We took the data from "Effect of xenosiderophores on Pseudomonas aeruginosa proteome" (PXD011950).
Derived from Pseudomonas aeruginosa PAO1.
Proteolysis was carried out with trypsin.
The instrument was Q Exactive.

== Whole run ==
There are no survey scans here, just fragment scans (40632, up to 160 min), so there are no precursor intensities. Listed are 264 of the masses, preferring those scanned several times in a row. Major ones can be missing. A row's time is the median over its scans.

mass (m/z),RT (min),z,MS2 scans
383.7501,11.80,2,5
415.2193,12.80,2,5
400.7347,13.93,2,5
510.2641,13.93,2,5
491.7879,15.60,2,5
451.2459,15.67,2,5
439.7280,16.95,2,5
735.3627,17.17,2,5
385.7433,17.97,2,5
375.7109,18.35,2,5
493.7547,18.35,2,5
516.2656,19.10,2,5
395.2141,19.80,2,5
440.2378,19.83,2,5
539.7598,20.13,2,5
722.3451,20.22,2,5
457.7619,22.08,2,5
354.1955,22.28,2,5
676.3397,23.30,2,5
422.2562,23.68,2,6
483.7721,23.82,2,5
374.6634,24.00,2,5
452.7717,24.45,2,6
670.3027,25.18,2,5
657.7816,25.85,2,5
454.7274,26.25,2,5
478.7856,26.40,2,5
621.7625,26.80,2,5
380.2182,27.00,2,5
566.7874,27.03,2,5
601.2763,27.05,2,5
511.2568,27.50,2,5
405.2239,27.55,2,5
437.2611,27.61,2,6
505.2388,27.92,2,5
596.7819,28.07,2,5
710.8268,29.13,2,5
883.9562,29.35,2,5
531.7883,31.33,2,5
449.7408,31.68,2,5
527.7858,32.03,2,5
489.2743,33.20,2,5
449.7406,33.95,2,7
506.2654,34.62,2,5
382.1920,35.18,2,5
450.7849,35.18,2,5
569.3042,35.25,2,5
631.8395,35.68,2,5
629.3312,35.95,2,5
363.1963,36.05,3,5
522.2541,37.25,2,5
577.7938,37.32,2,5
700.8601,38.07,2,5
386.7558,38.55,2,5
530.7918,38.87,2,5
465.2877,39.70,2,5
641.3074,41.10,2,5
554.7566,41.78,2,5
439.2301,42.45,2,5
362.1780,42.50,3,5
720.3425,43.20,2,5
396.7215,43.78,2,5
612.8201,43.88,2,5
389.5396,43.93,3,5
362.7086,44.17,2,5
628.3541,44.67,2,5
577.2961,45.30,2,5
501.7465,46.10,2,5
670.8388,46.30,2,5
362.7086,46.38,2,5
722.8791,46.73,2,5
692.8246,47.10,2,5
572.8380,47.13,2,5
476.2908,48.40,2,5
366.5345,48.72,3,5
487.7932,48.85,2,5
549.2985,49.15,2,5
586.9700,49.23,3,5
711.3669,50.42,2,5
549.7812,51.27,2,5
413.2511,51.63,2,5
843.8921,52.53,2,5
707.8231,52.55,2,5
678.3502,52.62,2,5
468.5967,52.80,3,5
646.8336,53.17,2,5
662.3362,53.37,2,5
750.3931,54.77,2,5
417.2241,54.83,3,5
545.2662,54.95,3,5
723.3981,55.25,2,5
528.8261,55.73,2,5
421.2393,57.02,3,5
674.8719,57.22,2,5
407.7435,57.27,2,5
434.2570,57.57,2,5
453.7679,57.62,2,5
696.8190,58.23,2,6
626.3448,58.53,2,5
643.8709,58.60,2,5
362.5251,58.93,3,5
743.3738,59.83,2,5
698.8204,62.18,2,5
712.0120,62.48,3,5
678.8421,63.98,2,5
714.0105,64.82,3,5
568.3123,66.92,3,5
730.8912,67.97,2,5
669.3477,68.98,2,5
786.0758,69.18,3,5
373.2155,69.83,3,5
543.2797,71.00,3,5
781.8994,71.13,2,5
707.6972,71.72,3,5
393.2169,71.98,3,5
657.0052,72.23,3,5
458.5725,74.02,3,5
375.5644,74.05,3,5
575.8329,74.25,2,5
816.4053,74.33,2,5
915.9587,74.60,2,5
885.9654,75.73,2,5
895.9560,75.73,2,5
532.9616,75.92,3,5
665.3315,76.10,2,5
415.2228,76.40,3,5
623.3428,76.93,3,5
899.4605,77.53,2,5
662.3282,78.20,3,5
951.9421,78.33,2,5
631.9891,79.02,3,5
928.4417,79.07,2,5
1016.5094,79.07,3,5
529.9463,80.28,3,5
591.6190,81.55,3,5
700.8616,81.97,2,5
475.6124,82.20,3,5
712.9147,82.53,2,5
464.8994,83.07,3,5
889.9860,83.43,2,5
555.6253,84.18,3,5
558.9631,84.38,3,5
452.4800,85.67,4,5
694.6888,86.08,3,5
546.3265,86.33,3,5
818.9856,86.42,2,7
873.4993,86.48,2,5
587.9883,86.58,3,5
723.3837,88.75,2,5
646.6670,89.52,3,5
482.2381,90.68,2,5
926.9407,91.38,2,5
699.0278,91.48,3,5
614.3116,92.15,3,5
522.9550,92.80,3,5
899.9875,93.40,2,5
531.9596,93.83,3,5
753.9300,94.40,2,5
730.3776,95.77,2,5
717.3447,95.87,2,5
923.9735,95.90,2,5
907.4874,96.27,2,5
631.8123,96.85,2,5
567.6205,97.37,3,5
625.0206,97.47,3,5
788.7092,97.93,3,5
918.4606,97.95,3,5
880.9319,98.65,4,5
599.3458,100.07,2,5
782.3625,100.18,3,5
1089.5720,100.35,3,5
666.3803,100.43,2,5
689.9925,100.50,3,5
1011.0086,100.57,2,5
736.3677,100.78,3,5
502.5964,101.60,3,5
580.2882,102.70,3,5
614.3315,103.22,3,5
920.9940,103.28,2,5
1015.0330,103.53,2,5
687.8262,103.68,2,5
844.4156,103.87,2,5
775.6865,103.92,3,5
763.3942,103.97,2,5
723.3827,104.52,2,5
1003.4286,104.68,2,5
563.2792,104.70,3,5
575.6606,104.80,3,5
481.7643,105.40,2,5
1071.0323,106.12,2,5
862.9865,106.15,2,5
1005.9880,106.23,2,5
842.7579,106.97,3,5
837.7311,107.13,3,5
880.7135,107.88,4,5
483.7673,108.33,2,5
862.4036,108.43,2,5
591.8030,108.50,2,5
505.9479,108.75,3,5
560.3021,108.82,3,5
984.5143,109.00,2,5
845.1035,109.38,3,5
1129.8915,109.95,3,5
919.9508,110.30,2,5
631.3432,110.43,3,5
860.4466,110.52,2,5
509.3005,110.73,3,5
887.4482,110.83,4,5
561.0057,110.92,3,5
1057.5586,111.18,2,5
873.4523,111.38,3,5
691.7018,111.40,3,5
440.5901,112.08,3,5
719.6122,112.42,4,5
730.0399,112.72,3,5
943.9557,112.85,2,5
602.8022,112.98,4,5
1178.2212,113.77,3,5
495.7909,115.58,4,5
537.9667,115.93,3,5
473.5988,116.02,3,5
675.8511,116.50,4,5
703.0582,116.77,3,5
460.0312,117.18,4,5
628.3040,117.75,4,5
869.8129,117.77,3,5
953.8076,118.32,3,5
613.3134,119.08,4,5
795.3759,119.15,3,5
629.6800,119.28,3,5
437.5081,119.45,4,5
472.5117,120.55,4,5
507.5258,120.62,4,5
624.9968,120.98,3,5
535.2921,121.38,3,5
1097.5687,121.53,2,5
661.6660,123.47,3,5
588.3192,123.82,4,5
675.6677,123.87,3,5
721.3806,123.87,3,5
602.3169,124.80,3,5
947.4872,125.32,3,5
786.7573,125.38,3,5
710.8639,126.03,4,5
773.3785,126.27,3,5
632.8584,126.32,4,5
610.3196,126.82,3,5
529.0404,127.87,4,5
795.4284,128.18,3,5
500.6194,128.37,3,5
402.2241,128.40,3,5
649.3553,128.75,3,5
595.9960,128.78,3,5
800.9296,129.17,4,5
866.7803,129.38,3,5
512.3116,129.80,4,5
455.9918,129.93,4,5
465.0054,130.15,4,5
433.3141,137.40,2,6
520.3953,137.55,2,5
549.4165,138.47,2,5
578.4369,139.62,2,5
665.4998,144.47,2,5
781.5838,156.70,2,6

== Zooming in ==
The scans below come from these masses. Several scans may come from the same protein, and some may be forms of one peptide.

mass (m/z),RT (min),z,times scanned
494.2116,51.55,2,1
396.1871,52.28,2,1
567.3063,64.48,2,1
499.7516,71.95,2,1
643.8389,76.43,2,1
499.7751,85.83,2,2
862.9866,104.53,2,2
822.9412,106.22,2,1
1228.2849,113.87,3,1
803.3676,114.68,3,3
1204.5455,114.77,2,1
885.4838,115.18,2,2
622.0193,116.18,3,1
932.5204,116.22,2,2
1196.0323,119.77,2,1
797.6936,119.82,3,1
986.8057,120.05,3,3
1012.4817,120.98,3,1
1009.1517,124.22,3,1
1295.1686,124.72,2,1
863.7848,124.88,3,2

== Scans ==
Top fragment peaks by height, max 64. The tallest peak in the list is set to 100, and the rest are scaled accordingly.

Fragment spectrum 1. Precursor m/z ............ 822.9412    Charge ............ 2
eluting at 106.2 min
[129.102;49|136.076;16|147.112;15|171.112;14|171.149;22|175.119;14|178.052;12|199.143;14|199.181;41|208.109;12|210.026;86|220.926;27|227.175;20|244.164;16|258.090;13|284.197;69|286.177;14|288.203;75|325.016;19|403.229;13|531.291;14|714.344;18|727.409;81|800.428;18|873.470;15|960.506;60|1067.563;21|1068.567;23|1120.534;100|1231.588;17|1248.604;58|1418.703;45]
Likeliest peptide: LLGLQC[Carbamidomethyl]SNTAALDLR
Probability: 99%
From: Acyl-CoA dehydrogenase/oxidase N-terminal domain-containing protein (PA2330, Q9I1E8)
Fragment matches:
y(1): 175.119
y(2): 288.203
y(3): 403.229
y(8): 873.470
y(9): 960.506
y(10): 1120.534
y(11): 1248.604
y(13): 1418.703
b(2): 227.175
b(3): 284.197
y(11)-NH3: 1231.588
a(2): 199.181
internal LG: 171.112

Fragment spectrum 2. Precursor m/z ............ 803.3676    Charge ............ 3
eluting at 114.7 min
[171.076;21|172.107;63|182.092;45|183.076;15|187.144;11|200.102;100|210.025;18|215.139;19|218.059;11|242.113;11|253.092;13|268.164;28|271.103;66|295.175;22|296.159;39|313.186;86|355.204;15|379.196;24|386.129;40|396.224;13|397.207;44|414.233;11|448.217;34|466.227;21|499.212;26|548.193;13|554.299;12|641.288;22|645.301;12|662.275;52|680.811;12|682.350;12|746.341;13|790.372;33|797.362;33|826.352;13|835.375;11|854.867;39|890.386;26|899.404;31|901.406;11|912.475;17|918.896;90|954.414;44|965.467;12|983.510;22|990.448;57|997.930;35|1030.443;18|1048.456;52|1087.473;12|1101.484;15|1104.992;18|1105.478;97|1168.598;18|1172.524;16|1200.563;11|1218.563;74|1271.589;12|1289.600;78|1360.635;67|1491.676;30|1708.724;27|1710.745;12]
Likeliest peptide: QAITSAGAGC[Carbamidomethyl]MAALDAEKYLDDH
Probability: 99%
From: Thioredoxin reductase (trxB1, Q9I0M2)
Fragment matches:
y(2): 271.103
y(3): 386.129
y(4): 499.212
y(5): 662.275
y(6): 790.372
y(8): 990.448
y(9): 1105.478
y(10): 1218.563
y(11): 1289.600
y(11)++: 645.301
y(12): 1360.635
y(13): 1491.676
y(13)++: 746.341
y(14)++: 826.352
y(15): 1708.724
y(15)++: 854.867
y(16)++: 890.386
y(17)++: 918.896
y(18)++: 954.414
y(19)++: 997.930
y(21)++: 1104.992
b(2): 200.102
b(3): 313.186
b(4): 414.233
b(11): 1048.456
y(2)-H2O: 253.092
y(7)-H2O: 901.406
y(9)-H2O: 1087.473
y(11)-H2O: 1271.589
b(2)-H2O: 182.092
b(2)-NH3: 183.076
b(3)-H2O: 295.175
b(3)-NH3: 296.159
b(4)-H2O: 396.224
b(4)-NH3: 397.207
b(8)-H2O: 682.350
b(10)-H2O: 899.404
b(11)-H2O: 1030.443
b(12)-H2O: 1101.484
b(13)-H2O: 1172.524
a(2): 172.107
precursor-H2O+++: 797.362
internal IT-CO: 187.144
internal IT: 215.139
internal GC[Carbamidomethyl]: 218.059

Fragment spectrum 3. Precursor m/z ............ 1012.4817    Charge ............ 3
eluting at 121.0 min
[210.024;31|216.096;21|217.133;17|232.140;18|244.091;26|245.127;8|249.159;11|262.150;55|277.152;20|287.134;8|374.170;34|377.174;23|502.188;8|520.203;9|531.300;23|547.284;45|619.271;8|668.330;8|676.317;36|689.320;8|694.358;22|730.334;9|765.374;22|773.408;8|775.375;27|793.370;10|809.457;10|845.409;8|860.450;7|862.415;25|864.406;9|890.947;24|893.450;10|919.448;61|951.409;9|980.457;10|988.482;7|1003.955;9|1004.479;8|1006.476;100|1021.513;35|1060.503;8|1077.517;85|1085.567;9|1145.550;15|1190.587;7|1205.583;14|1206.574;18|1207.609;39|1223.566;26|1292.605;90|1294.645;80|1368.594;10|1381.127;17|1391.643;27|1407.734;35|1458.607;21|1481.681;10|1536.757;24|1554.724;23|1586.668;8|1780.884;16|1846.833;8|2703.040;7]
Likeliest peptide: EASSYVGVAEGFGNIYVSQASGSVEGLDSR
Probability: 90%
From: Outer membrane protein assembly factor BamB (bamB, Q9HXJ7)
Fragment matches:
y(2): 262.150
y(3): 377.174
y(5): 547.284
y(6): 676.317
y(8): 862.415
y(9): 919.448
y(10): 1006.476
y(11): 1077.517
y(12): 1205.583
y(13): 1292.605
y(15): 1554.724
b(8): 793.370
b(9): 864.406
b(14): 1368.594
b(15): 1481.681
y(2)-NH3: 245.127
y(8)-NH3: 845.409
y(10)-H2O: 988.482
y(11)-NH3: 1060.503
y(15)-H2O: 1536.757
b(5)-H2O: 520.203
b(6)-H2O: 619.271
b(8)-H2O: 775.375
a(8): 765.374
internal SQ: 216.096
internal IY-CO: 249.159
internal IY: 277.152
internal SQA: 287.134
Likely interfering peptide: DQPFELSSVQQAYWLGR, 2+, precursor 1012.50. Ions: y(2) 232.140, b(2) 244.091, y(4) 531.300, b(6) 730.334, y(8) 1021.513, y(10) 1207.609, y(11) 1294.645, y(12) 1407.734, y(15) 1780.884

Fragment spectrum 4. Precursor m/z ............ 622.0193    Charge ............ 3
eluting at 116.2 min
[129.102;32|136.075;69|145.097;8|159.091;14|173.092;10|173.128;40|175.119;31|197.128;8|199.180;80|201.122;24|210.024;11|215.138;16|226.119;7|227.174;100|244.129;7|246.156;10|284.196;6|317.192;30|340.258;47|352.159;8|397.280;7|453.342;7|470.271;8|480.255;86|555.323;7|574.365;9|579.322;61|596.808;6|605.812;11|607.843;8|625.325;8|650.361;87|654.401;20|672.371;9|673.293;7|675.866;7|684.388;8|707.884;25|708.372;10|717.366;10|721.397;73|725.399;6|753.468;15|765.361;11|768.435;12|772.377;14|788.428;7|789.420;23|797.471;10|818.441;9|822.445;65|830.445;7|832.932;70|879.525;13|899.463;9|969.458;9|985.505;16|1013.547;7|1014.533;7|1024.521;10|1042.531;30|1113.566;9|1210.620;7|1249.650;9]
Likeliest peptide: LIILGSGPAGYTAAVYAAR
Probability: 90%
From: Thioredoxin reductase (trxB1, Q9I0M2)
Fragment matches:
y(1): 175.119
y(2): 246.156
y(3): 317.192
y(4): 480.255
y(5): 579.322
y(6): 650.361
y(7): 721.397
y(8): 822.445
y(9): 985.505
y(10): 1042.531
y(11): 1113.566
y(12): 1210.620
y(12)++: 605.812
b(2): 227.174
b(3): 340.258
b(4): 453.342
b(10): 879.525
y(10)-H2O: 1024.521
y(12)-H2O++: 596.808
y(13)-H2O++: 625.325
a(2): 199.180
internal TA-CO: 145.097
internal TA: 173.092
internal GPA: 226.119
internal TAA: 244.129
internal ILG: 284.196
internal IILG: 397.280
Imm-Y: 136.075

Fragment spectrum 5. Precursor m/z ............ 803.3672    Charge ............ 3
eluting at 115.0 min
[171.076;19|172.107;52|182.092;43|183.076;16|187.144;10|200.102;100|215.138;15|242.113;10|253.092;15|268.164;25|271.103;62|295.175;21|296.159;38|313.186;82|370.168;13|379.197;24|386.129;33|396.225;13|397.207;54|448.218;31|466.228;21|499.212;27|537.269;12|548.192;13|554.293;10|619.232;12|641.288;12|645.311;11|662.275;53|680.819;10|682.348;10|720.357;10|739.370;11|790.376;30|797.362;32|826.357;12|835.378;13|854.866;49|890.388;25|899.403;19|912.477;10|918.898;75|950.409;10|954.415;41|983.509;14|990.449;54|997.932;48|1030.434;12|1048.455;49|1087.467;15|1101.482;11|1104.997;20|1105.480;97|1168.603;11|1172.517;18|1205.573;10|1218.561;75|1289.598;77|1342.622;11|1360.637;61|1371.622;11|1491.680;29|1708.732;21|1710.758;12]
Same precursor as scan 2 and at about the same time. The peaks in common include that scan's y(14)++, y(15), y(15)++, y(16)++, y(17)++, y(18)++, y(19)++ and y(21)++.
Likeliest peptide: QAITSAGAGC[Carbamidomethyl]MAALDAEKYLDDH
Probability: 99%
From: Thioredoxin reductase (trxB1, Q9I0M2)
Fragment matches:
y(2): 271.103
y(3): 386.129
y(4): 499.212
y(5): 662.275
y(6): 790.376
y(8): 990.449
y(9): 1105.480
y(10): 1218.561
y(11): 1289.598
y(12): 1360.637
y(12)++: 680.819
y(13): 1491.680
y(14)++: 826.357
y(15): 1708.732
y(15)++: 854.866
y(16)++: 890.388
y(17)++: 918.898
y(18)++: 954.415
y(19)++: 997.932
y(21)++: 1104.997
b(2): 200.102
b(3): 313.186
b(11): 1048.455
y(2)-H2O: 253.092
y(9)-H2O: 1087.467
y(12)-H2O: 1342.622
b(2)-H2O: 182.092
b(2)-NH3: 183.076
b(3)-H2O: 295.175
b(3)-NH3: 296.159
b(4)-H2O: 396.225
b(4)-NH3: 397.207
b(6)-H2O: 554.293
b(8)-H2O: 682.348
b(9)-H2O: 739.370
b(10)-H2O: 899.403
b(11)-H2O: 1030.434
b(12)-H2O: 1101.482
b(13)-H2O: 1172.517
a(2): 172.107
precursor-H2O+++: 797.362
internal IT-CO: 187.144
internal IT: 215.138

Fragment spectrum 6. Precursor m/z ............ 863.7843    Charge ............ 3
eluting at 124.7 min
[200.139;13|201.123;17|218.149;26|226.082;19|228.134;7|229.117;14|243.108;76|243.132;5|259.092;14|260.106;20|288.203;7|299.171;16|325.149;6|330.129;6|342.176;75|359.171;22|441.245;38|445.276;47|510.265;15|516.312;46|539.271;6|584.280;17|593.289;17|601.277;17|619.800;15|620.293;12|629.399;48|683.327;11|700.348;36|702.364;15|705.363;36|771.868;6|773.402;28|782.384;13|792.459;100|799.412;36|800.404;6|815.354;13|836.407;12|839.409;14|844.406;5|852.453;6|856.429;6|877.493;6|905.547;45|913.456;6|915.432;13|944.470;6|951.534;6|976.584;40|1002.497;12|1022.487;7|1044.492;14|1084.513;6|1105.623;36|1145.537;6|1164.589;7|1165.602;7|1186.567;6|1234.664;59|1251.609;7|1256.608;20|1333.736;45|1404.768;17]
Likeliest peptide: NQVVC[Carbamidomethyl]VVGGGNTAVEEALYLANIAK
Probability: 99%
From: Thioredoxin reductase (trxB1, Q9I0M2)
Fragment matches:
y(2): 218.149
y(4): 445.276
y(5): 516.312
y(6): 629.399
y(7): 792.459
y(8): 905.547
y(9): 976.584
y(10): 1105.623
y(11): 1234.664
y(12): 1333.736
y(13): 1404.768
b(2): 243.108
b(3): 342.176
b(4): 441.245
b(5): 601.277
b(6): 700.348
b(7): 799.412
b(8): 856.429
b(9): 913.456
b(11): 1084.513
b(13): 1256.608
y(2)-H2O: 200.139
y(2)-NH3: 201.123
y(23)-NH3++: 1165.602
b(2)-NH3: 226.082
b(3)-NH3: 325.149
b(6)-NH3: 683.327
b(7)-NH3: 782.384
b(8)-NH3: 839.409
internal QV: 228.134
internal VE: 229.117
internal EE: 259.092
internal VC[Carbamidomethyl]: 260.106
internal LAN: 299.171
internal EEA: 330.129
internal VVC[Carbamidomethyl]: 359.171

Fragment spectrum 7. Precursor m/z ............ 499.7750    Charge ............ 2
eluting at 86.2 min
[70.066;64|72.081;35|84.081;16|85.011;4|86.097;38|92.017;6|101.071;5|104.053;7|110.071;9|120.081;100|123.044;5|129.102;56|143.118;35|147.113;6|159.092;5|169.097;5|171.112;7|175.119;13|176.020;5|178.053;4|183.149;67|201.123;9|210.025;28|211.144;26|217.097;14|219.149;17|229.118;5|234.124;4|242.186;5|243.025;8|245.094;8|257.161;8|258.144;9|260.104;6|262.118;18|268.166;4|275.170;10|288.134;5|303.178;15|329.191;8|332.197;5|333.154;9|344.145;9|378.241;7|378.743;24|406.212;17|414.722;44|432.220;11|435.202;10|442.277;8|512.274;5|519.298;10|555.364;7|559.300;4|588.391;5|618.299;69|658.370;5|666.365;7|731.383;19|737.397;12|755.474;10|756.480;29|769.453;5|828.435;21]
Likeliest peptide: GLPIWEQR
Probability: 99%
From: Outer membrane protein assembly factor BamB (bamB, Q9HXJ7)
Fragment matches:
y(1): 175.119
y(2): 303.178
y(3): 432.220
y(4): 618.299
y(5): 731.383
y(6): 828.435
y(6)++: 414.722
b(2): 171.112
b(3): 268.166
y(6)-NH3++: 406.212
a(2): 143.118
Imm-P: 70.066
Imm-L/I: 86.097
Imm-Q: 101.071
Imm-W: 159.092
Likely interfering peptide: FNAFIMQK, 2+, precursor 499.76. Ions: y(1) 147.113, b(2) 262.118, y(2) 275.170, b(3) 333.154, y(4) 519.298, y(5) 666.365, y(6) 737.397

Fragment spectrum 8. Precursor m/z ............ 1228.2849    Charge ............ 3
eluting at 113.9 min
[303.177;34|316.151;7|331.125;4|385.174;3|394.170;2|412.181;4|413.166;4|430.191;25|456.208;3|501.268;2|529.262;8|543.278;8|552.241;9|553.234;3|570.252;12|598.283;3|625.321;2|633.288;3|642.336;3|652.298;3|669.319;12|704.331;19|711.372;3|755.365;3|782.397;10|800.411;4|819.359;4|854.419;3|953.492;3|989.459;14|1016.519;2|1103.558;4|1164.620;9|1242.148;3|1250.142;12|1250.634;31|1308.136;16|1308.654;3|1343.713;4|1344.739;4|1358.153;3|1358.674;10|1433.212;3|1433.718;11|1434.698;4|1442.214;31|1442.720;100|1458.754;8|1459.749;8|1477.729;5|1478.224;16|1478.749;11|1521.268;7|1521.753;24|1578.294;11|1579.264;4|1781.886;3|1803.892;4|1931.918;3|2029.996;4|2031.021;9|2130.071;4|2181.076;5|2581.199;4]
Likeliest peptide: VNSEVLSAPATNGDVVVVQTQ[Deamidated]DDKLIGLDAASGDQR
Probability: 50%
Competing matches: VNSEVLSAPATN[Deamidated]GDVVVVQTQDDKLIGLDAASGDQR 25%; VNSEVLSAPATNGDVVVVQ[Deamidated]TQDDKLIGLDAASGDQR 20%
The doubt is over which residue is modified.
From: Outer membrane protein assembly factor BamB (bamB, Q9HXJ7)
Fragment matches under the best match:
y(2): 303.177
y(6): 633.288
y(7): 704.331
y(8): 819.359
y(10): 989.459
y(13): 1343.713
y(14): 1458.754
y(17): 1803.892
y(18): 1931.918
y(19): 2031.021
y(20): 2130.071
y(22)++: 1164.620
y(24)++: 1250.634
y(26)++: 1358.153
y(28)++: 1442.214
y(29)++: 1477.729
y(30)++: 1521.268
b(4): 430.191
b(5): 529.262
b(6): 642.336
b(8): 800.411
y(28)-H2O++: 1433.212
y(28)-NH3++: 1433.718
b(4)-H2O: 412.181
b(4)-NH3: 413.166
b(6)-NH3: 625.321
b(7)-H2O: 711.372
b(8)-H2O: 782.397
a(5): 501.268
internal SEV: 316.151
internal NSE: 331.125
y(28)++ M+1: 1442.720
y(14) M+1: 1459.749

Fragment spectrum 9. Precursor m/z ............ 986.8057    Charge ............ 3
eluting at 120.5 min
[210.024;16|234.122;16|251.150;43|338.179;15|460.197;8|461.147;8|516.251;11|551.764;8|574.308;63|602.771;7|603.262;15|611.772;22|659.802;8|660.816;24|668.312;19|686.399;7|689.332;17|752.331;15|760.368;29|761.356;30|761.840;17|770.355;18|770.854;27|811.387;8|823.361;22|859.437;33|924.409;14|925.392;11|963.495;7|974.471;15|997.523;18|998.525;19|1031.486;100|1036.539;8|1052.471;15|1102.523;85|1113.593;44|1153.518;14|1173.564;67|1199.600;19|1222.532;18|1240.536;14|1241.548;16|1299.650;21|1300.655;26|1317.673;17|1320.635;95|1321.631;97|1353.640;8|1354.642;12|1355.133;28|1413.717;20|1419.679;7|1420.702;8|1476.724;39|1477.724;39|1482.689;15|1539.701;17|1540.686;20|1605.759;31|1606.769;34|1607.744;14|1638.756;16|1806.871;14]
Likeliest peptide: IHGGSEGNATQTSIEGVFAAGDVADHVYR
Probability: 99%
From: Thioredoxin reductase (trxB1, Q9I0M2)
Fragment matches:
y(2): 338.179
y(4): 574.308
y(5): 689.332
y(6): 760.368
y(7): 859.437
y(8): 974.471
y(9): 1031.486
y(9)++: 516.251
y(10): 1102.523
y(10)++: 551.764
y(11): 1173.564
y(12): 1320.635
y(12)++: 660.816
y(13): 1419.679
y(14): 1476.724
y(15): 1605.759
y(27)++: 1354.642
b(2): 251.150
b(8): 752.331
b(9): 823.361
b(10): 924.409
b(11): 1052.471
b(12): 1153.518
b(13): 1240.536
b(14): 1353.640
b(15): 1482.689
b(16): 1539.701
b(16)++: 770.355
b(17): 1638.756
b(13)-H2O: 1222.532
b(13)-H2O++: 611.772
b(14)-H2O++: 668.312
b(16)-H2O++: 761.356
b(16)-NH3++: 761.840
b(17)-NH3++: 811.387
b(16)++ M+1: 770.854
b(13) M+1: 1241.548
y(12) M+1: 1321.631
y(27)++ M+1: 1355.133
y(14) M+1: 1477.724
y(15) M+1: 1606.769

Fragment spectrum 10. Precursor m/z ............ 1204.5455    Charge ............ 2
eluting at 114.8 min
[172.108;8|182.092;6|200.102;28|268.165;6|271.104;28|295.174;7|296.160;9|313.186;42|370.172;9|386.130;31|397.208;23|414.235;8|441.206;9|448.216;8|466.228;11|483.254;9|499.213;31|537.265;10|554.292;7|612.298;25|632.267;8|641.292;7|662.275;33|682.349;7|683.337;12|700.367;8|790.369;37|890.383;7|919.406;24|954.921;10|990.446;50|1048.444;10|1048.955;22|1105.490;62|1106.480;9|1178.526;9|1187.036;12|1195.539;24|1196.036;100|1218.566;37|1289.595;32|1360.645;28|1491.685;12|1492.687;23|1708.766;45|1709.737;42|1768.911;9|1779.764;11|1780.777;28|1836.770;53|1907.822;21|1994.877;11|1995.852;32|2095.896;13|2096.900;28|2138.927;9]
Same neutral mass as scan 5, in a different charge state and at about the same time. The peaks in common include scan 5's y(6), y(8), y(9), y(10), y(11), y(12), y(13) and y(16)++.
Likeliest peptide: QAITSAGAGC[Carbamidomethyl]MAALDAEKYLDDH
Probability: 99%
From: Thioredoxin reductase (trxB1, Q9I0M2)
Fragment matches:
y(2): 271.104
y(3): 386.130
y(4): 499.213
y(5): 662.275
y(6): 790.369
y(7): 919.406
y(8): 990.446
y(9): 1105.490
y(10): 1218.566
y(11): 1289.595
y(12): 1360.645
y(13): 1491.685
y(16): 1779.764
y(16)++: 890.383
y(17): 1836.770
y(18): 1907.822
y(19): 1994.877
y(20): 2095.896
b(2): 200.102
b(3): 313.186
b(4): 414.235
b(8): 700.367
b(11): 1048.444
b(2)-H2O: 182.092
b(3)-H2O: 295.174
b(3)-NH3: 296.160
b(4)-NH3: 397.208
b(5)-H2O: 483.254
b(6)-H2O: 554.292
b(7)-NH3: 612.298
b(8)-H2O: 682.349
b(8)-NH3: 683.337
a(2): 172.108
precursor-H2O++: 1195.539
precursor-NH3++: 1196.036
y(20) M+1: 2096.900

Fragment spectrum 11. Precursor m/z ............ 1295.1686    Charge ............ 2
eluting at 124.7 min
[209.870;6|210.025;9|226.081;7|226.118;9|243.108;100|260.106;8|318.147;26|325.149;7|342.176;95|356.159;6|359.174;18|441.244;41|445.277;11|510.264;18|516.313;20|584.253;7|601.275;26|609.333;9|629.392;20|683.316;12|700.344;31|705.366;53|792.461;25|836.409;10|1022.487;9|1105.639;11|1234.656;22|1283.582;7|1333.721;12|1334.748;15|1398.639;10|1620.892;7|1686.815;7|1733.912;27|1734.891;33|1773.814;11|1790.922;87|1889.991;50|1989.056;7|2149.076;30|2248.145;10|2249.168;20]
Same neutral mass as scan 6, in a different charge state and at about the same time. Shared peaks include that scan's b(5), b(6), y(4), y(5), y(6), y(7), y(11) and y(12).
Likeliest peptide: NQVVC[Carbamidomethyl]VVGGGNTAVEEALYLANIAK
Probability: 99%
From: Thioredoxin reductase (trxB1, Q9I0M2)
Fragment matches:
y(4): 445.277
y(5): 516.313
y(6): 629.392
y(7): 792.461
y(11): 1234.656
y(12): 1333.721
y(17): 1733.912
y(18): 1790.922
y(19): 1889.991
y(20): 1989.056
y(21): 2149.076
y(22): 2248.145
b(2): 243.108
b(3): 342.176
b(4): 441.244
b(5): 601.275
b(6): 700.344
b(2)-NH3: 226.081
b(3)-NH3: 325.149
b(5)-NH3: 584.253
b(6)-NH3: 683.316
internal VC[Carbamidomethyl]: 260.106
internal VVC[Carbamidomethyl]: 359.174

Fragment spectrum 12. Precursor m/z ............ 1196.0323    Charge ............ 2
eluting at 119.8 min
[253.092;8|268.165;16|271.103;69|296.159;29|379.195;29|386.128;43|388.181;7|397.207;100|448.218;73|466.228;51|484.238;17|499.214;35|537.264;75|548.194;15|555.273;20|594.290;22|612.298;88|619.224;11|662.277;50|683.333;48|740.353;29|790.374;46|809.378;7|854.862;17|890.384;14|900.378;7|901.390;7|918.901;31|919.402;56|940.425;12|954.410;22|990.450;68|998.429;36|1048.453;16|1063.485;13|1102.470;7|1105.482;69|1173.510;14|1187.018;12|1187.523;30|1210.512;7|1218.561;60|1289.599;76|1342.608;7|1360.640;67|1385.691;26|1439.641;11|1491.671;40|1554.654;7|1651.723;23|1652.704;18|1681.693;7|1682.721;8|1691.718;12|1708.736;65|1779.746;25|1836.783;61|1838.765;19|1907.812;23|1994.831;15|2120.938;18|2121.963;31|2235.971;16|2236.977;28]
Relative to scan 10, the neutral mass is about 17.03 Da lighter. The peaks in common include that scan's y(10), y(11), y(12), y(13), y(16), y(16)++, y(17) and y(18). Moved by the same mass: scan 10's b(3) to 296.159, b(4) to 397.207, b(8) to 683.333.
Likeliest peptide: [Gln->pyro-Glu]-QAITSAGAGC[Carbamidomethyl]MAALDAEKYLDDH
Probability: 99%
From: Thioredoxin reductase (trxB1, Q9I0M2)
Fragment matches:
y(2): 271.103
y(3): 386.128
y(4): 499.214
y(5): 662.277
y(6): 790.374
y(7): 919.402
y(8): 990.450
y(9): 1105.482
y(10): 1218.561
y(11): 1289.599
y(12): 1360.640
y(13): 1491.671
y(14): 1651.723
y(15): 1708.736
y(15)++: 854.862
y(16): 1779.746
y(16)++: 890.384
y(17): 1836.783
y(17)++: 918.901
y(18): 1907.812
y(18)++: 954.410
y(19): 1994.831
y(20)++: 1048.453
b(3): 296.159
b(4): 397.207
b(5): 484.238
b(6): 555.273
b(7): 612.298
b(8): 683.333
b(9): 740.353
b(10): 900.378
b(12): 1102.470
b(13): 1173.510
b(21): 2120.938
b(22): 2235.971
y(2)-H2O: 253.092
y(7)-H2O: 901.390
y(12)-H2O: 1342.608
y(15)-NH3: 1691.718
b(4)-H2O: 379.195
b(5)-H2O: 466.228
b(6)-H2O: 537.264
b(7)-H2O: 594.290
a(3): 268.165
precursor-H2O++: 1187.018
precursor-NH3++: 1187.523
b(22) M+1: 2236.977

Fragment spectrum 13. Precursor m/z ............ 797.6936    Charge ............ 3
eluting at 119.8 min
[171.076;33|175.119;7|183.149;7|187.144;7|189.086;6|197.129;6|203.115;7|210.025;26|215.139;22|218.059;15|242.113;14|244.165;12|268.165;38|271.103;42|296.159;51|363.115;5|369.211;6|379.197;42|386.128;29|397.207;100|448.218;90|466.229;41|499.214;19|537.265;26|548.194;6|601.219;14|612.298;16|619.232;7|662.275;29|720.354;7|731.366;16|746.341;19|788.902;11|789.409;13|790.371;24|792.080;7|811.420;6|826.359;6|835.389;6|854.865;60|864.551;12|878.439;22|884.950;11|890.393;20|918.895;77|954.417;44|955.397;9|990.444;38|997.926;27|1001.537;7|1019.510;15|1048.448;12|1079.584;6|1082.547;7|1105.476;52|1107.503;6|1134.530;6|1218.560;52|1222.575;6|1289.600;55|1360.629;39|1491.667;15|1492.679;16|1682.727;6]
Same neutral mass as scan 12, in a different charge state and at about the same time. The peaks in common include scan 12's y(11), y(12), y(13), y(15)++, y(16)++, y(17)++, y(18)++ and y(20)++.
Likeliest peptide: [Gln->pyro-Glu]-QAITSAGAGC[Carbamidomethyl]MAALDAEKYLDDH
Probability: 99%
From: Thioredoxin reductase (trxB1, Q9I0M2)
Fragment matches:
y(2): 271.103
y(3): 386.128
y(4): 499.214
y(5): 662.275
y(6): 790.371
y(8): 990.444
y(9): 1105.476
y(10): 1218.560
y(11): 1289.600
y(12): 1360.629
y(13): 1491.667
y(13)++: 746.341
y(14)++: 826.359
y(15)++: 854.865
y(16)++: 890.393
y(17)++: 918.895
y(18)++: 954.417
y(19)++: 997.926
y(20)++: 1048.448
b(3): 296.159
b(4): 397.207
b(7): 612.298
b(4)-H2O: 379.197
b(5)-H2O: 466.229
b(6)-H2O: 537.265
a(3): 268.165
a(4): 369.211
internal TS-H2O: 171.076
internal IT-CO: 187.144
internal TS: 189.086
internal IT-H2O: 197.129
internal IT: 215.139
internal GC[Carbamidomethyl]: 218.059
internal C[Carbamidomethyl]MA: 363.115
y(13) M+1: 1492.679

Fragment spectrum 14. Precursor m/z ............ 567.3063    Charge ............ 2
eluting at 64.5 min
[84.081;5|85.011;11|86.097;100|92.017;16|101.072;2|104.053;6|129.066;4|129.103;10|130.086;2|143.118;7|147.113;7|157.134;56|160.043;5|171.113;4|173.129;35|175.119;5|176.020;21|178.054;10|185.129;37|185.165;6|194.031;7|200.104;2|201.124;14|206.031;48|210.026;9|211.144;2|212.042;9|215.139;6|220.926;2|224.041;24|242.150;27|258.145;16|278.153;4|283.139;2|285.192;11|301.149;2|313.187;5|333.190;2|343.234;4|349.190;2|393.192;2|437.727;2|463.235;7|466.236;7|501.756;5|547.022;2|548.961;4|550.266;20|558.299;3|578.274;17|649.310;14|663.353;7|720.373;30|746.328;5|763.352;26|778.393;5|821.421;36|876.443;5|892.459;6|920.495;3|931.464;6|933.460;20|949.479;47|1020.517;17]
Likeliest peptide: LAGATGLSNAMK
Probability: 90%
From: Acyl-CoA dehydrogenase/oxidase N-terminal domain-containing protein (PA2330, Q9I1E8)
Fragment matches:
y(1): 147.113
y(2): 278.153
y(3): 349.190
y(4): 463.235
y(5): 550.266
y(6): 663.353
y(7): 720.373
y(8): 821.421
y(9): 892.459
y(10): 949.479
y(11): 1020.517
b(2): 185.129
b(3): 242.150
b(4): 313.187
y(1)-H2O: 129.103
y(1)-NH3: 130.086
y(9)-H2O++: 437.727
y(10)-H2O: 931.464
y(10)-H2O++: 466.236
y(11)-H2O++: 501.756
a(2): 157.134
a(4): 285.192
precursor-H2O++: 558.299
internal AG-CO: 101.072
internal AG: 129.066
internal GL-CO: 143.118
internal GL: 171.113
internal LS-CO: 173.129
internal AGA: 200.104
internal LS: 201.124
internal GLS: 258.145
internal AGAT: 301.149
Imm-K-NH3: 84.081
Imm-L/I: 86.097
Imm-M: 104.053

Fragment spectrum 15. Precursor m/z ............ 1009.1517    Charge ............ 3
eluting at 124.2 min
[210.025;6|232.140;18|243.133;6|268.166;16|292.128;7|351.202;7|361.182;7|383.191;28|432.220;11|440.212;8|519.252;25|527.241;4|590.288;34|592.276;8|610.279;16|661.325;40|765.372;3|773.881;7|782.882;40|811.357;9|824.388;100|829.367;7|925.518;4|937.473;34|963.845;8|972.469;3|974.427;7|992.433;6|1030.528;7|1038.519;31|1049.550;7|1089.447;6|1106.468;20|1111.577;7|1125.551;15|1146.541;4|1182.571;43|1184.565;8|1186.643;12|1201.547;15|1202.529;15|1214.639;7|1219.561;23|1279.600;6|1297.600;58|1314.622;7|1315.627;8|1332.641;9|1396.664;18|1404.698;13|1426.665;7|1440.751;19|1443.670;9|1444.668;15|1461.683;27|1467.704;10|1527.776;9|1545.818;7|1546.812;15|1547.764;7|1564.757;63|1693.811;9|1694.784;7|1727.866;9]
Likeliest peptide: SVGDGQGDLYNLLEPAVDGSTIYAASAEGR
Probability: 99%
From: Outer membrane protein assembly factor BamB (bamB, Q9HXJ7)
Fragment matches:
y(2): 232.140
y(3): 361.182
y(4): 432.220
y(5): 519.252
y(6): 590.288
y(7): 661.325
y(8): 824.388
y(9): 937.473
y(10): 1038.519
y(11): 1125.551
y(12): 1182.571
y(13): 1297.600
y(14): 1396.664
y(15): 1467.704
y(16): 1564.757
y(16)++: 782.882
y(17): 1693.811
b(9): 829.367
b(10): 992.433
b(11): 1106.468
b(12): 1219.561
b(13): 1332.641
b(14): 1461.683
y(13)-H2O: 1279.600
y(16)-H2O++: 773.881
b(9)-H2O: 811.357
b(10)-H2O: 974.427
b(11)-NH3: 1089.447
b(12)-H2O: 1201.547
b(12)-NH3: 1202.529
b(13)-H2O: 1314.622
b(14)-H2O: 1443.670
b(14)-NH3: 1444.668
internal LE: 243.133
internal PAV: 268.166
internal PAVD: 383.191
internal PAVDG: 440.212
internal PAVDGS: 527.241
b(13)-H2O M+1: 1315.627

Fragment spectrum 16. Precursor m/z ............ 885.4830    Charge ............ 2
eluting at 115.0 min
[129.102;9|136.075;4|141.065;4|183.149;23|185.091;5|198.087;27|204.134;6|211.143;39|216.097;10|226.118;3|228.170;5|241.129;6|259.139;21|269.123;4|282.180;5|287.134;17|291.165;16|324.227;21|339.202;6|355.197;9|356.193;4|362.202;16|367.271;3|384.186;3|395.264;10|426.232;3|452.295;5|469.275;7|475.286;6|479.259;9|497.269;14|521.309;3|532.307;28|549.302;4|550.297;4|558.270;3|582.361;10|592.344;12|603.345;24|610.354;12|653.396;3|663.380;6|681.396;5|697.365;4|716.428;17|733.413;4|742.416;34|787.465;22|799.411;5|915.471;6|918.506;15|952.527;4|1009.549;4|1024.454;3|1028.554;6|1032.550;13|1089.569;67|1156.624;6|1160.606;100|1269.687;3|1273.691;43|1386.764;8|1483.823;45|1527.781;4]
Likeliest peptide: GTGAPLIAGNMALAGLASGK
Probability: 99%
From: Outer membrane protein assembly factor BamB (bamB, Q9HXJ7)
Fragment matches:
y(2): 204.134
y(3): 291.165
y(4): 362.202
y(5): 475.286
y(6): 532.307
y(7): 603.345
y(8): 716.428
y(9): 787.465
y(10): 918.506
y(11): 1032.550
y(12): 1089.569
y(13): 1160.606
y(14): 1273.691
y(15): 1386.764
y(16): 1483.823
y(16)++: 742.416
b(3): 216.097
b(4): 287.134
b(5): 384.186
b(6): 497.269
b(7): 610.354
b(8): 681.396
y(1)-H2O: 129.102
y(16)-H2O++: 733.413
b(2)-H2O: 141.065
b(3)-H2O: 198.087
b(4)-H2O: 269.123
b(6)-H2O: 479.259
b(7)-H2O: 592.344
b(8)-H2O: 663.380
a(4): 259.139
a(5): 356.193
a(6): 469.275
a(7): 582.361
a(8): 653.396
internal PL-CO: 183.149
internal PL: 211.143
internal GAP: 226.118
internal APL: 282.180
internal PLI: 324.227
internal GAPL: 339.202
internal APLI: 395.264

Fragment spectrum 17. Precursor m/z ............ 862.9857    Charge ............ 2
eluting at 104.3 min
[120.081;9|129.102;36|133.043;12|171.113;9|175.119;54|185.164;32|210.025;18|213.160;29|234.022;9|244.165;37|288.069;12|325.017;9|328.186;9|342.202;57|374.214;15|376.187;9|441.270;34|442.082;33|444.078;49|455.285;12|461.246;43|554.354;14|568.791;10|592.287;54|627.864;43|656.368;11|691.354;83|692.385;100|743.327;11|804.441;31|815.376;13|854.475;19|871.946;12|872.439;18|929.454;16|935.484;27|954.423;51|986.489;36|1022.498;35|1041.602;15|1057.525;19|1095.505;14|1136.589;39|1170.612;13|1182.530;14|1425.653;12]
Likeliest peptide: VLEVILAGSGAQNLDPK as its M+1 isotope
Probability: 99%
From: Selenide, water dikinase (selD, Q9I383)
Fragment matches:
y(2): 244.165
y(10): 986.489
y(11): 1057.525
y(12): 1170.612
b(2): 213.160
b(3): 342.202
b(4): 441.270
b(5): 554.354
y(1)-H2O: 129.102
y(16)-NH3++: 804.441
a(2): 185.164
internal LEVI: 455.285

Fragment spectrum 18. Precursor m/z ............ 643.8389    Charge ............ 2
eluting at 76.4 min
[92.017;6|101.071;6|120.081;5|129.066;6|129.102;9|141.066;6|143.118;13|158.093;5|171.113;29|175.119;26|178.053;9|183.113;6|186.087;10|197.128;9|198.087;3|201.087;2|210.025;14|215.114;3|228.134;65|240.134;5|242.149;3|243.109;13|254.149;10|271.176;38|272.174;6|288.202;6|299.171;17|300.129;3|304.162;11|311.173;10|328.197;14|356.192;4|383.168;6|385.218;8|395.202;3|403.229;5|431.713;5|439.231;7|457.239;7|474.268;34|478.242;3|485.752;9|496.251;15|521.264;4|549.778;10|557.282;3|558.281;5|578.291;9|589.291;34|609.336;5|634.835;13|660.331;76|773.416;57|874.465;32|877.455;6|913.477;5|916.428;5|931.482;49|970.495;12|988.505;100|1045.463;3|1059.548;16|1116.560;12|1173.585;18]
Likeliest peptide: LGGAGGTLADAVER
Probability: 99%
From: Acyl-CoA dehydrogenase/oxidase N-terminal domain-containing protein (PA2330, Q9I1E8)
Fragment matches:
y(1): 175.119
y(2): 304.162
y(3): 403.229
y(4): 474.268
y(5): 589.291
y(6): 660.331
y(7): 773.416
y(8): 874.465
y(9): 931.482
y(10): 988.505
y(11): 1059.548
y(12): 1116.560
y(13): 1173.585
b(2): 171.113
b(3): 228.134
b(4): 299.171
b(5): 356.192
y(1)-NH3: 158.093
y(3)-H2O: 385.218
y(4)-NH3: 457.239
y(9)-H2O: 913.477
y(10)-H2O: 970.495
y(10)-H2O++: 485.752
y(11)-H2O++: 521.264
y(12)-H2O++: 549.778
y(13)-H2O++: 578.291
b(6)-H2O: 395.202
b(7)-H2O: 496.251
b(8)-H2O: 609.336
a(2): 143.118
a(4): 271.176
a(5): 328.197
precursor-H2O++: 634.835
internal GA-CO: 101.071
internal GA: 129.066
internal GGA: 186.087
internal GGAG: 243.109

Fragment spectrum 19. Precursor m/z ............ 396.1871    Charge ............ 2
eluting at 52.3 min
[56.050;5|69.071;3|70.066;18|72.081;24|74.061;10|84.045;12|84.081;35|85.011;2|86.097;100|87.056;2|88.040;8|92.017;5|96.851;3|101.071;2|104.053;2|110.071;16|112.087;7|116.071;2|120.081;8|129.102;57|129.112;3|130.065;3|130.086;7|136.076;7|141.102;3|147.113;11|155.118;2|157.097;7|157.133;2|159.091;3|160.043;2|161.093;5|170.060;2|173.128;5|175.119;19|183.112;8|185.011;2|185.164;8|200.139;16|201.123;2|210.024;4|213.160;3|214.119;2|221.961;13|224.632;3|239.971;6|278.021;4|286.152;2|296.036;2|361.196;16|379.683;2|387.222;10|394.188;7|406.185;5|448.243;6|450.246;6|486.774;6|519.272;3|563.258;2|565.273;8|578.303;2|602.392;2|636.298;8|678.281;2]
Likeliest peptide: not identified

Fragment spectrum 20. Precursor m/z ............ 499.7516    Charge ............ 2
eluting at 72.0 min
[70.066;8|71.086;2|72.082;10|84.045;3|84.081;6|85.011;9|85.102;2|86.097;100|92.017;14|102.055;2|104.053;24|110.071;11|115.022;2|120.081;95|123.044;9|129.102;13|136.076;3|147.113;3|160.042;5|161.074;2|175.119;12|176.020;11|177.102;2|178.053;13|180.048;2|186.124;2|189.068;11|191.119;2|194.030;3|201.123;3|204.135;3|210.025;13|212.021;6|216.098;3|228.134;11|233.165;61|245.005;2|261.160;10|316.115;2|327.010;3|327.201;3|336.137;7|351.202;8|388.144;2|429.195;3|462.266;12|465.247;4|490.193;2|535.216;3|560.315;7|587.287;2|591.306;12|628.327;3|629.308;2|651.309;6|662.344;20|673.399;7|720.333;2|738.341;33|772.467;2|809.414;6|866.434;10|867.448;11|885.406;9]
Likeliest peptide: LFSGENFGK
Probability: 99%
From: Probable oxidoreductase (PA1648, Q9I377)
Fragment matches:
y(1): 147.113
y(2): 204.135
y(3): 351.202
y(4): 465.247
y(6): 651.309
y(7): 738.341
y(8): 885.406
b(2): 261.160
y(1)-H2O: 129.102
y(2)-H2O: 186.124
y(7)-H2O: 720.333
a(2): 233.165
internal SGEN: 388.144
Imm-E-H2O: 84.045
Imm-K-NH3: 84.081
Imm-L/I: 86.097
Imm-E: 102.055
Imm-F: 120.081

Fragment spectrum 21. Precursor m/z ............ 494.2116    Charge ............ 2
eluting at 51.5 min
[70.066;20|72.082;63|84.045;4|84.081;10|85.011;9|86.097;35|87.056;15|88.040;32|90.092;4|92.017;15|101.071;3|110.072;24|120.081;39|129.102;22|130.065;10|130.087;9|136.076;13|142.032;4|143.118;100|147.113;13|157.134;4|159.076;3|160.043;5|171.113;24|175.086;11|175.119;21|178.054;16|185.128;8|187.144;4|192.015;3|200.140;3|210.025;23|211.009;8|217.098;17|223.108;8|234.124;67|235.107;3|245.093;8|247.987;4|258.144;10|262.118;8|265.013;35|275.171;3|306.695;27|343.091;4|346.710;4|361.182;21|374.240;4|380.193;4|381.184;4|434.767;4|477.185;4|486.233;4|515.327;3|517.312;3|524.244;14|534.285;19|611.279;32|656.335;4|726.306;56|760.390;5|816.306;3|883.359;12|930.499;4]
Likeliest peptide: NFDSYGER
Probability: 99%
From: Selenide, water dikinase (selD, Q9I383)
Fragment matches:
y(1): 175.119
y(3): 361.182
y(4): 524.244
y(5): 611.279
y(6): 726.306
b(2): 262.118
b(2)-NH3: 245.093
a(1): 87.056
a(2): 234.124
Imm-E-H2O: 84.045
Imm-D: 88.040
Imm-F: 120.081
Imm-Y: 136.076

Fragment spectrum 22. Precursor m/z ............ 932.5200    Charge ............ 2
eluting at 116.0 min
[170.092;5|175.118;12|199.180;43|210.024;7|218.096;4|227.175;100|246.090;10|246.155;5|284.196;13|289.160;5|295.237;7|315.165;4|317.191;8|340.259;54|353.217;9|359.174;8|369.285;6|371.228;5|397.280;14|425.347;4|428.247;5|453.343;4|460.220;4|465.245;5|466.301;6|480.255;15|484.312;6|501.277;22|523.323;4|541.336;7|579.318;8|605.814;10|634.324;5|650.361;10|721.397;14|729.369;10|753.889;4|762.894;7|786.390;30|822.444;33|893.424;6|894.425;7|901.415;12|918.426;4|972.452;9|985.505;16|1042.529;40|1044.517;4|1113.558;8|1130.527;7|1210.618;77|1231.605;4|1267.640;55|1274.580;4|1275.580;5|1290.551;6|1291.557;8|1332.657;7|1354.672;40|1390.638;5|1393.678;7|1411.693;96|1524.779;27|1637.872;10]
Same neutral mass as scan 4, in a different charge state and at about the same time. The peaks in common include scan 4's y(6), y(7), y(8), y(9), y(10), y(11), y(12) and y(12)++.
Likeliest peptide: LIILGSGPAGYTAAVYAAR
Probability: 99%
From: Thioredoxin reductase (trxB1, Q9I0M2)
Fragment matches:
y(1): 175.118
y(2): 246.155
y(3): 317.191
y(4): 480.255
y(5): 579.318
y(6): 650.361
y(7): 721.397
y(8): 822.444
y(9): 985.505
y(10): 1042.529
y(11): 1113.558
y(12): 1210.618
y(12)++: 605.814
y(13): 1267.640
y(13)++: 634.324
y(14): 1354.672
y(15): 1411.693
y(16): 1524.779
y(16)++: 762.894
y(17): 1637.872
b(2): 227.175
b(3): 340.259
b(4): 453.343
y(15)-H2O: 1393.678
y(16)-H2O++: 753.889
a(2): 199.180
a(4): 425.347
internal ILG: 284.196
internal LGSG: 315.165
internal ILGS: 371.228
internal IILG: 397.280

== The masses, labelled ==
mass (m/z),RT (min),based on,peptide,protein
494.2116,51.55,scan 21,NFDSYGER,selD
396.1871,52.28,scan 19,unknown,-
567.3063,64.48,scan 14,LAGATGLSNAMK,Acyl-CoA dehydrogenase/oxidase N-terminal domain-containing protein (Q9I1E8)
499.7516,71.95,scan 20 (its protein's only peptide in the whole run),LFSGENFGK,Probable oxidoreductase (Q9I377) (rests on one peptide)
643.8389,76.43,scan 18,LGGAGGTLADAVER,Acyl-CoA dehydrogenase/oxidase N-terminal domain-containing protein (Q9I1E8)
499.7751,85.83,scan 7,GLPIWEQR,bamB
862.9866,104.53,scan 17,VLEVILAGSGAQNLDPK as its M+1 isotope,selD
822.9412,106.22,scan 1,LLGLQC[Carbamidomethyl]SNTAALDLR,Acyl-CoA dehydrogenase/oxidase N-terminal domain-containing protein (Q9I1E8)
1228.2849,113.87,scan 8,VNSEVLSAPATNGDVVVVQTQ[Deamidated]DDKLIGLDAASGDQR (site uncertain),bamB
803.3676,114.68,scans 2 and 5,QAITSAGAGC[Carbamidomethyl]MAALDAEKYLDDH,trxB1
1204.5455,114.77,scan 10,QAITSAGAGC[Carbamidomethyl]MAALDAEKYLDDH,trxB1
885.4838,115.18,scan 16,GTGAPLIAGNMALAGLASGK,bamB
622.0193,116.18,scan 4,LIILGSGPAGYTAAVYAAR,trxB1
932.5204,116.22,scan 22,LIILGSGPAGYTAAVYAAR,trxB1
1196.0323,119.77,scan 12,[Gln->pyro-Glu]-QAITSAGAGC[Carbamidomethyl]MAALDAEKYLDDH,trxB1
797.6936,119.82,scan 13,[Gln->pyro-Glu]-QAITSAGAGC[Carbamidomethyl]MAALDAEKYLDDH,trxB1
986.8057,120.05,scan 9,IHGGSEGNATQTSIEGVFAAGDVADHVYR,trxB1
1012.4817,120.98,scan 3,EASSYVGVAEGFGNIYVSQASGSVEGLDSR,bamB
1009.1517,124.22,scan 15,SVGDGQGDLYNLLEPAVDGSTIYAASAEGR,bamB
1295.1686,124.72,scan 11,NQVVC[Carbamidomethyl]VVGGGNTAVEEALYLANIAK,trxB1
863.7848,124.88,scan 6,NQVVC[Carbamidomethyl]VVGGGNTAVEEALYLANIAK,trxB1

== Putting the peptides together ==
- Scans 1, 14 and 18: 3 peptides of Acyl-CoA dehydrogenase/oxidase N-terminal domain-containing protein (PA2330, Q9I1E8). These scans cover residues 45-58, 104-115 and 185-199 of its 355 residues.
- Scans 2, 4, 5, 6, 9, 10, 11, 12, 13 and 22: 4 peptides of Thioredoxin reductase (trxB1, Q9I0M2). These scans cover residues 9-27, 146-170 and 265-316 of its 316 residues.
- Scans 3, 7, 8, 15 and 16: 5 peptides of Outer membrane protein assembly factor BamB (bamB, Q9HXJ7). These scans cover residues 48-77, 134-169, 183-202, 211-218 and 269-298 of its 380 residues.
- Scans 17 and 21: 2 peptides of Selenide, water dikinase (selD, Q9I383). These scans cover residues 24-40 and 276-283 of its 344 residues.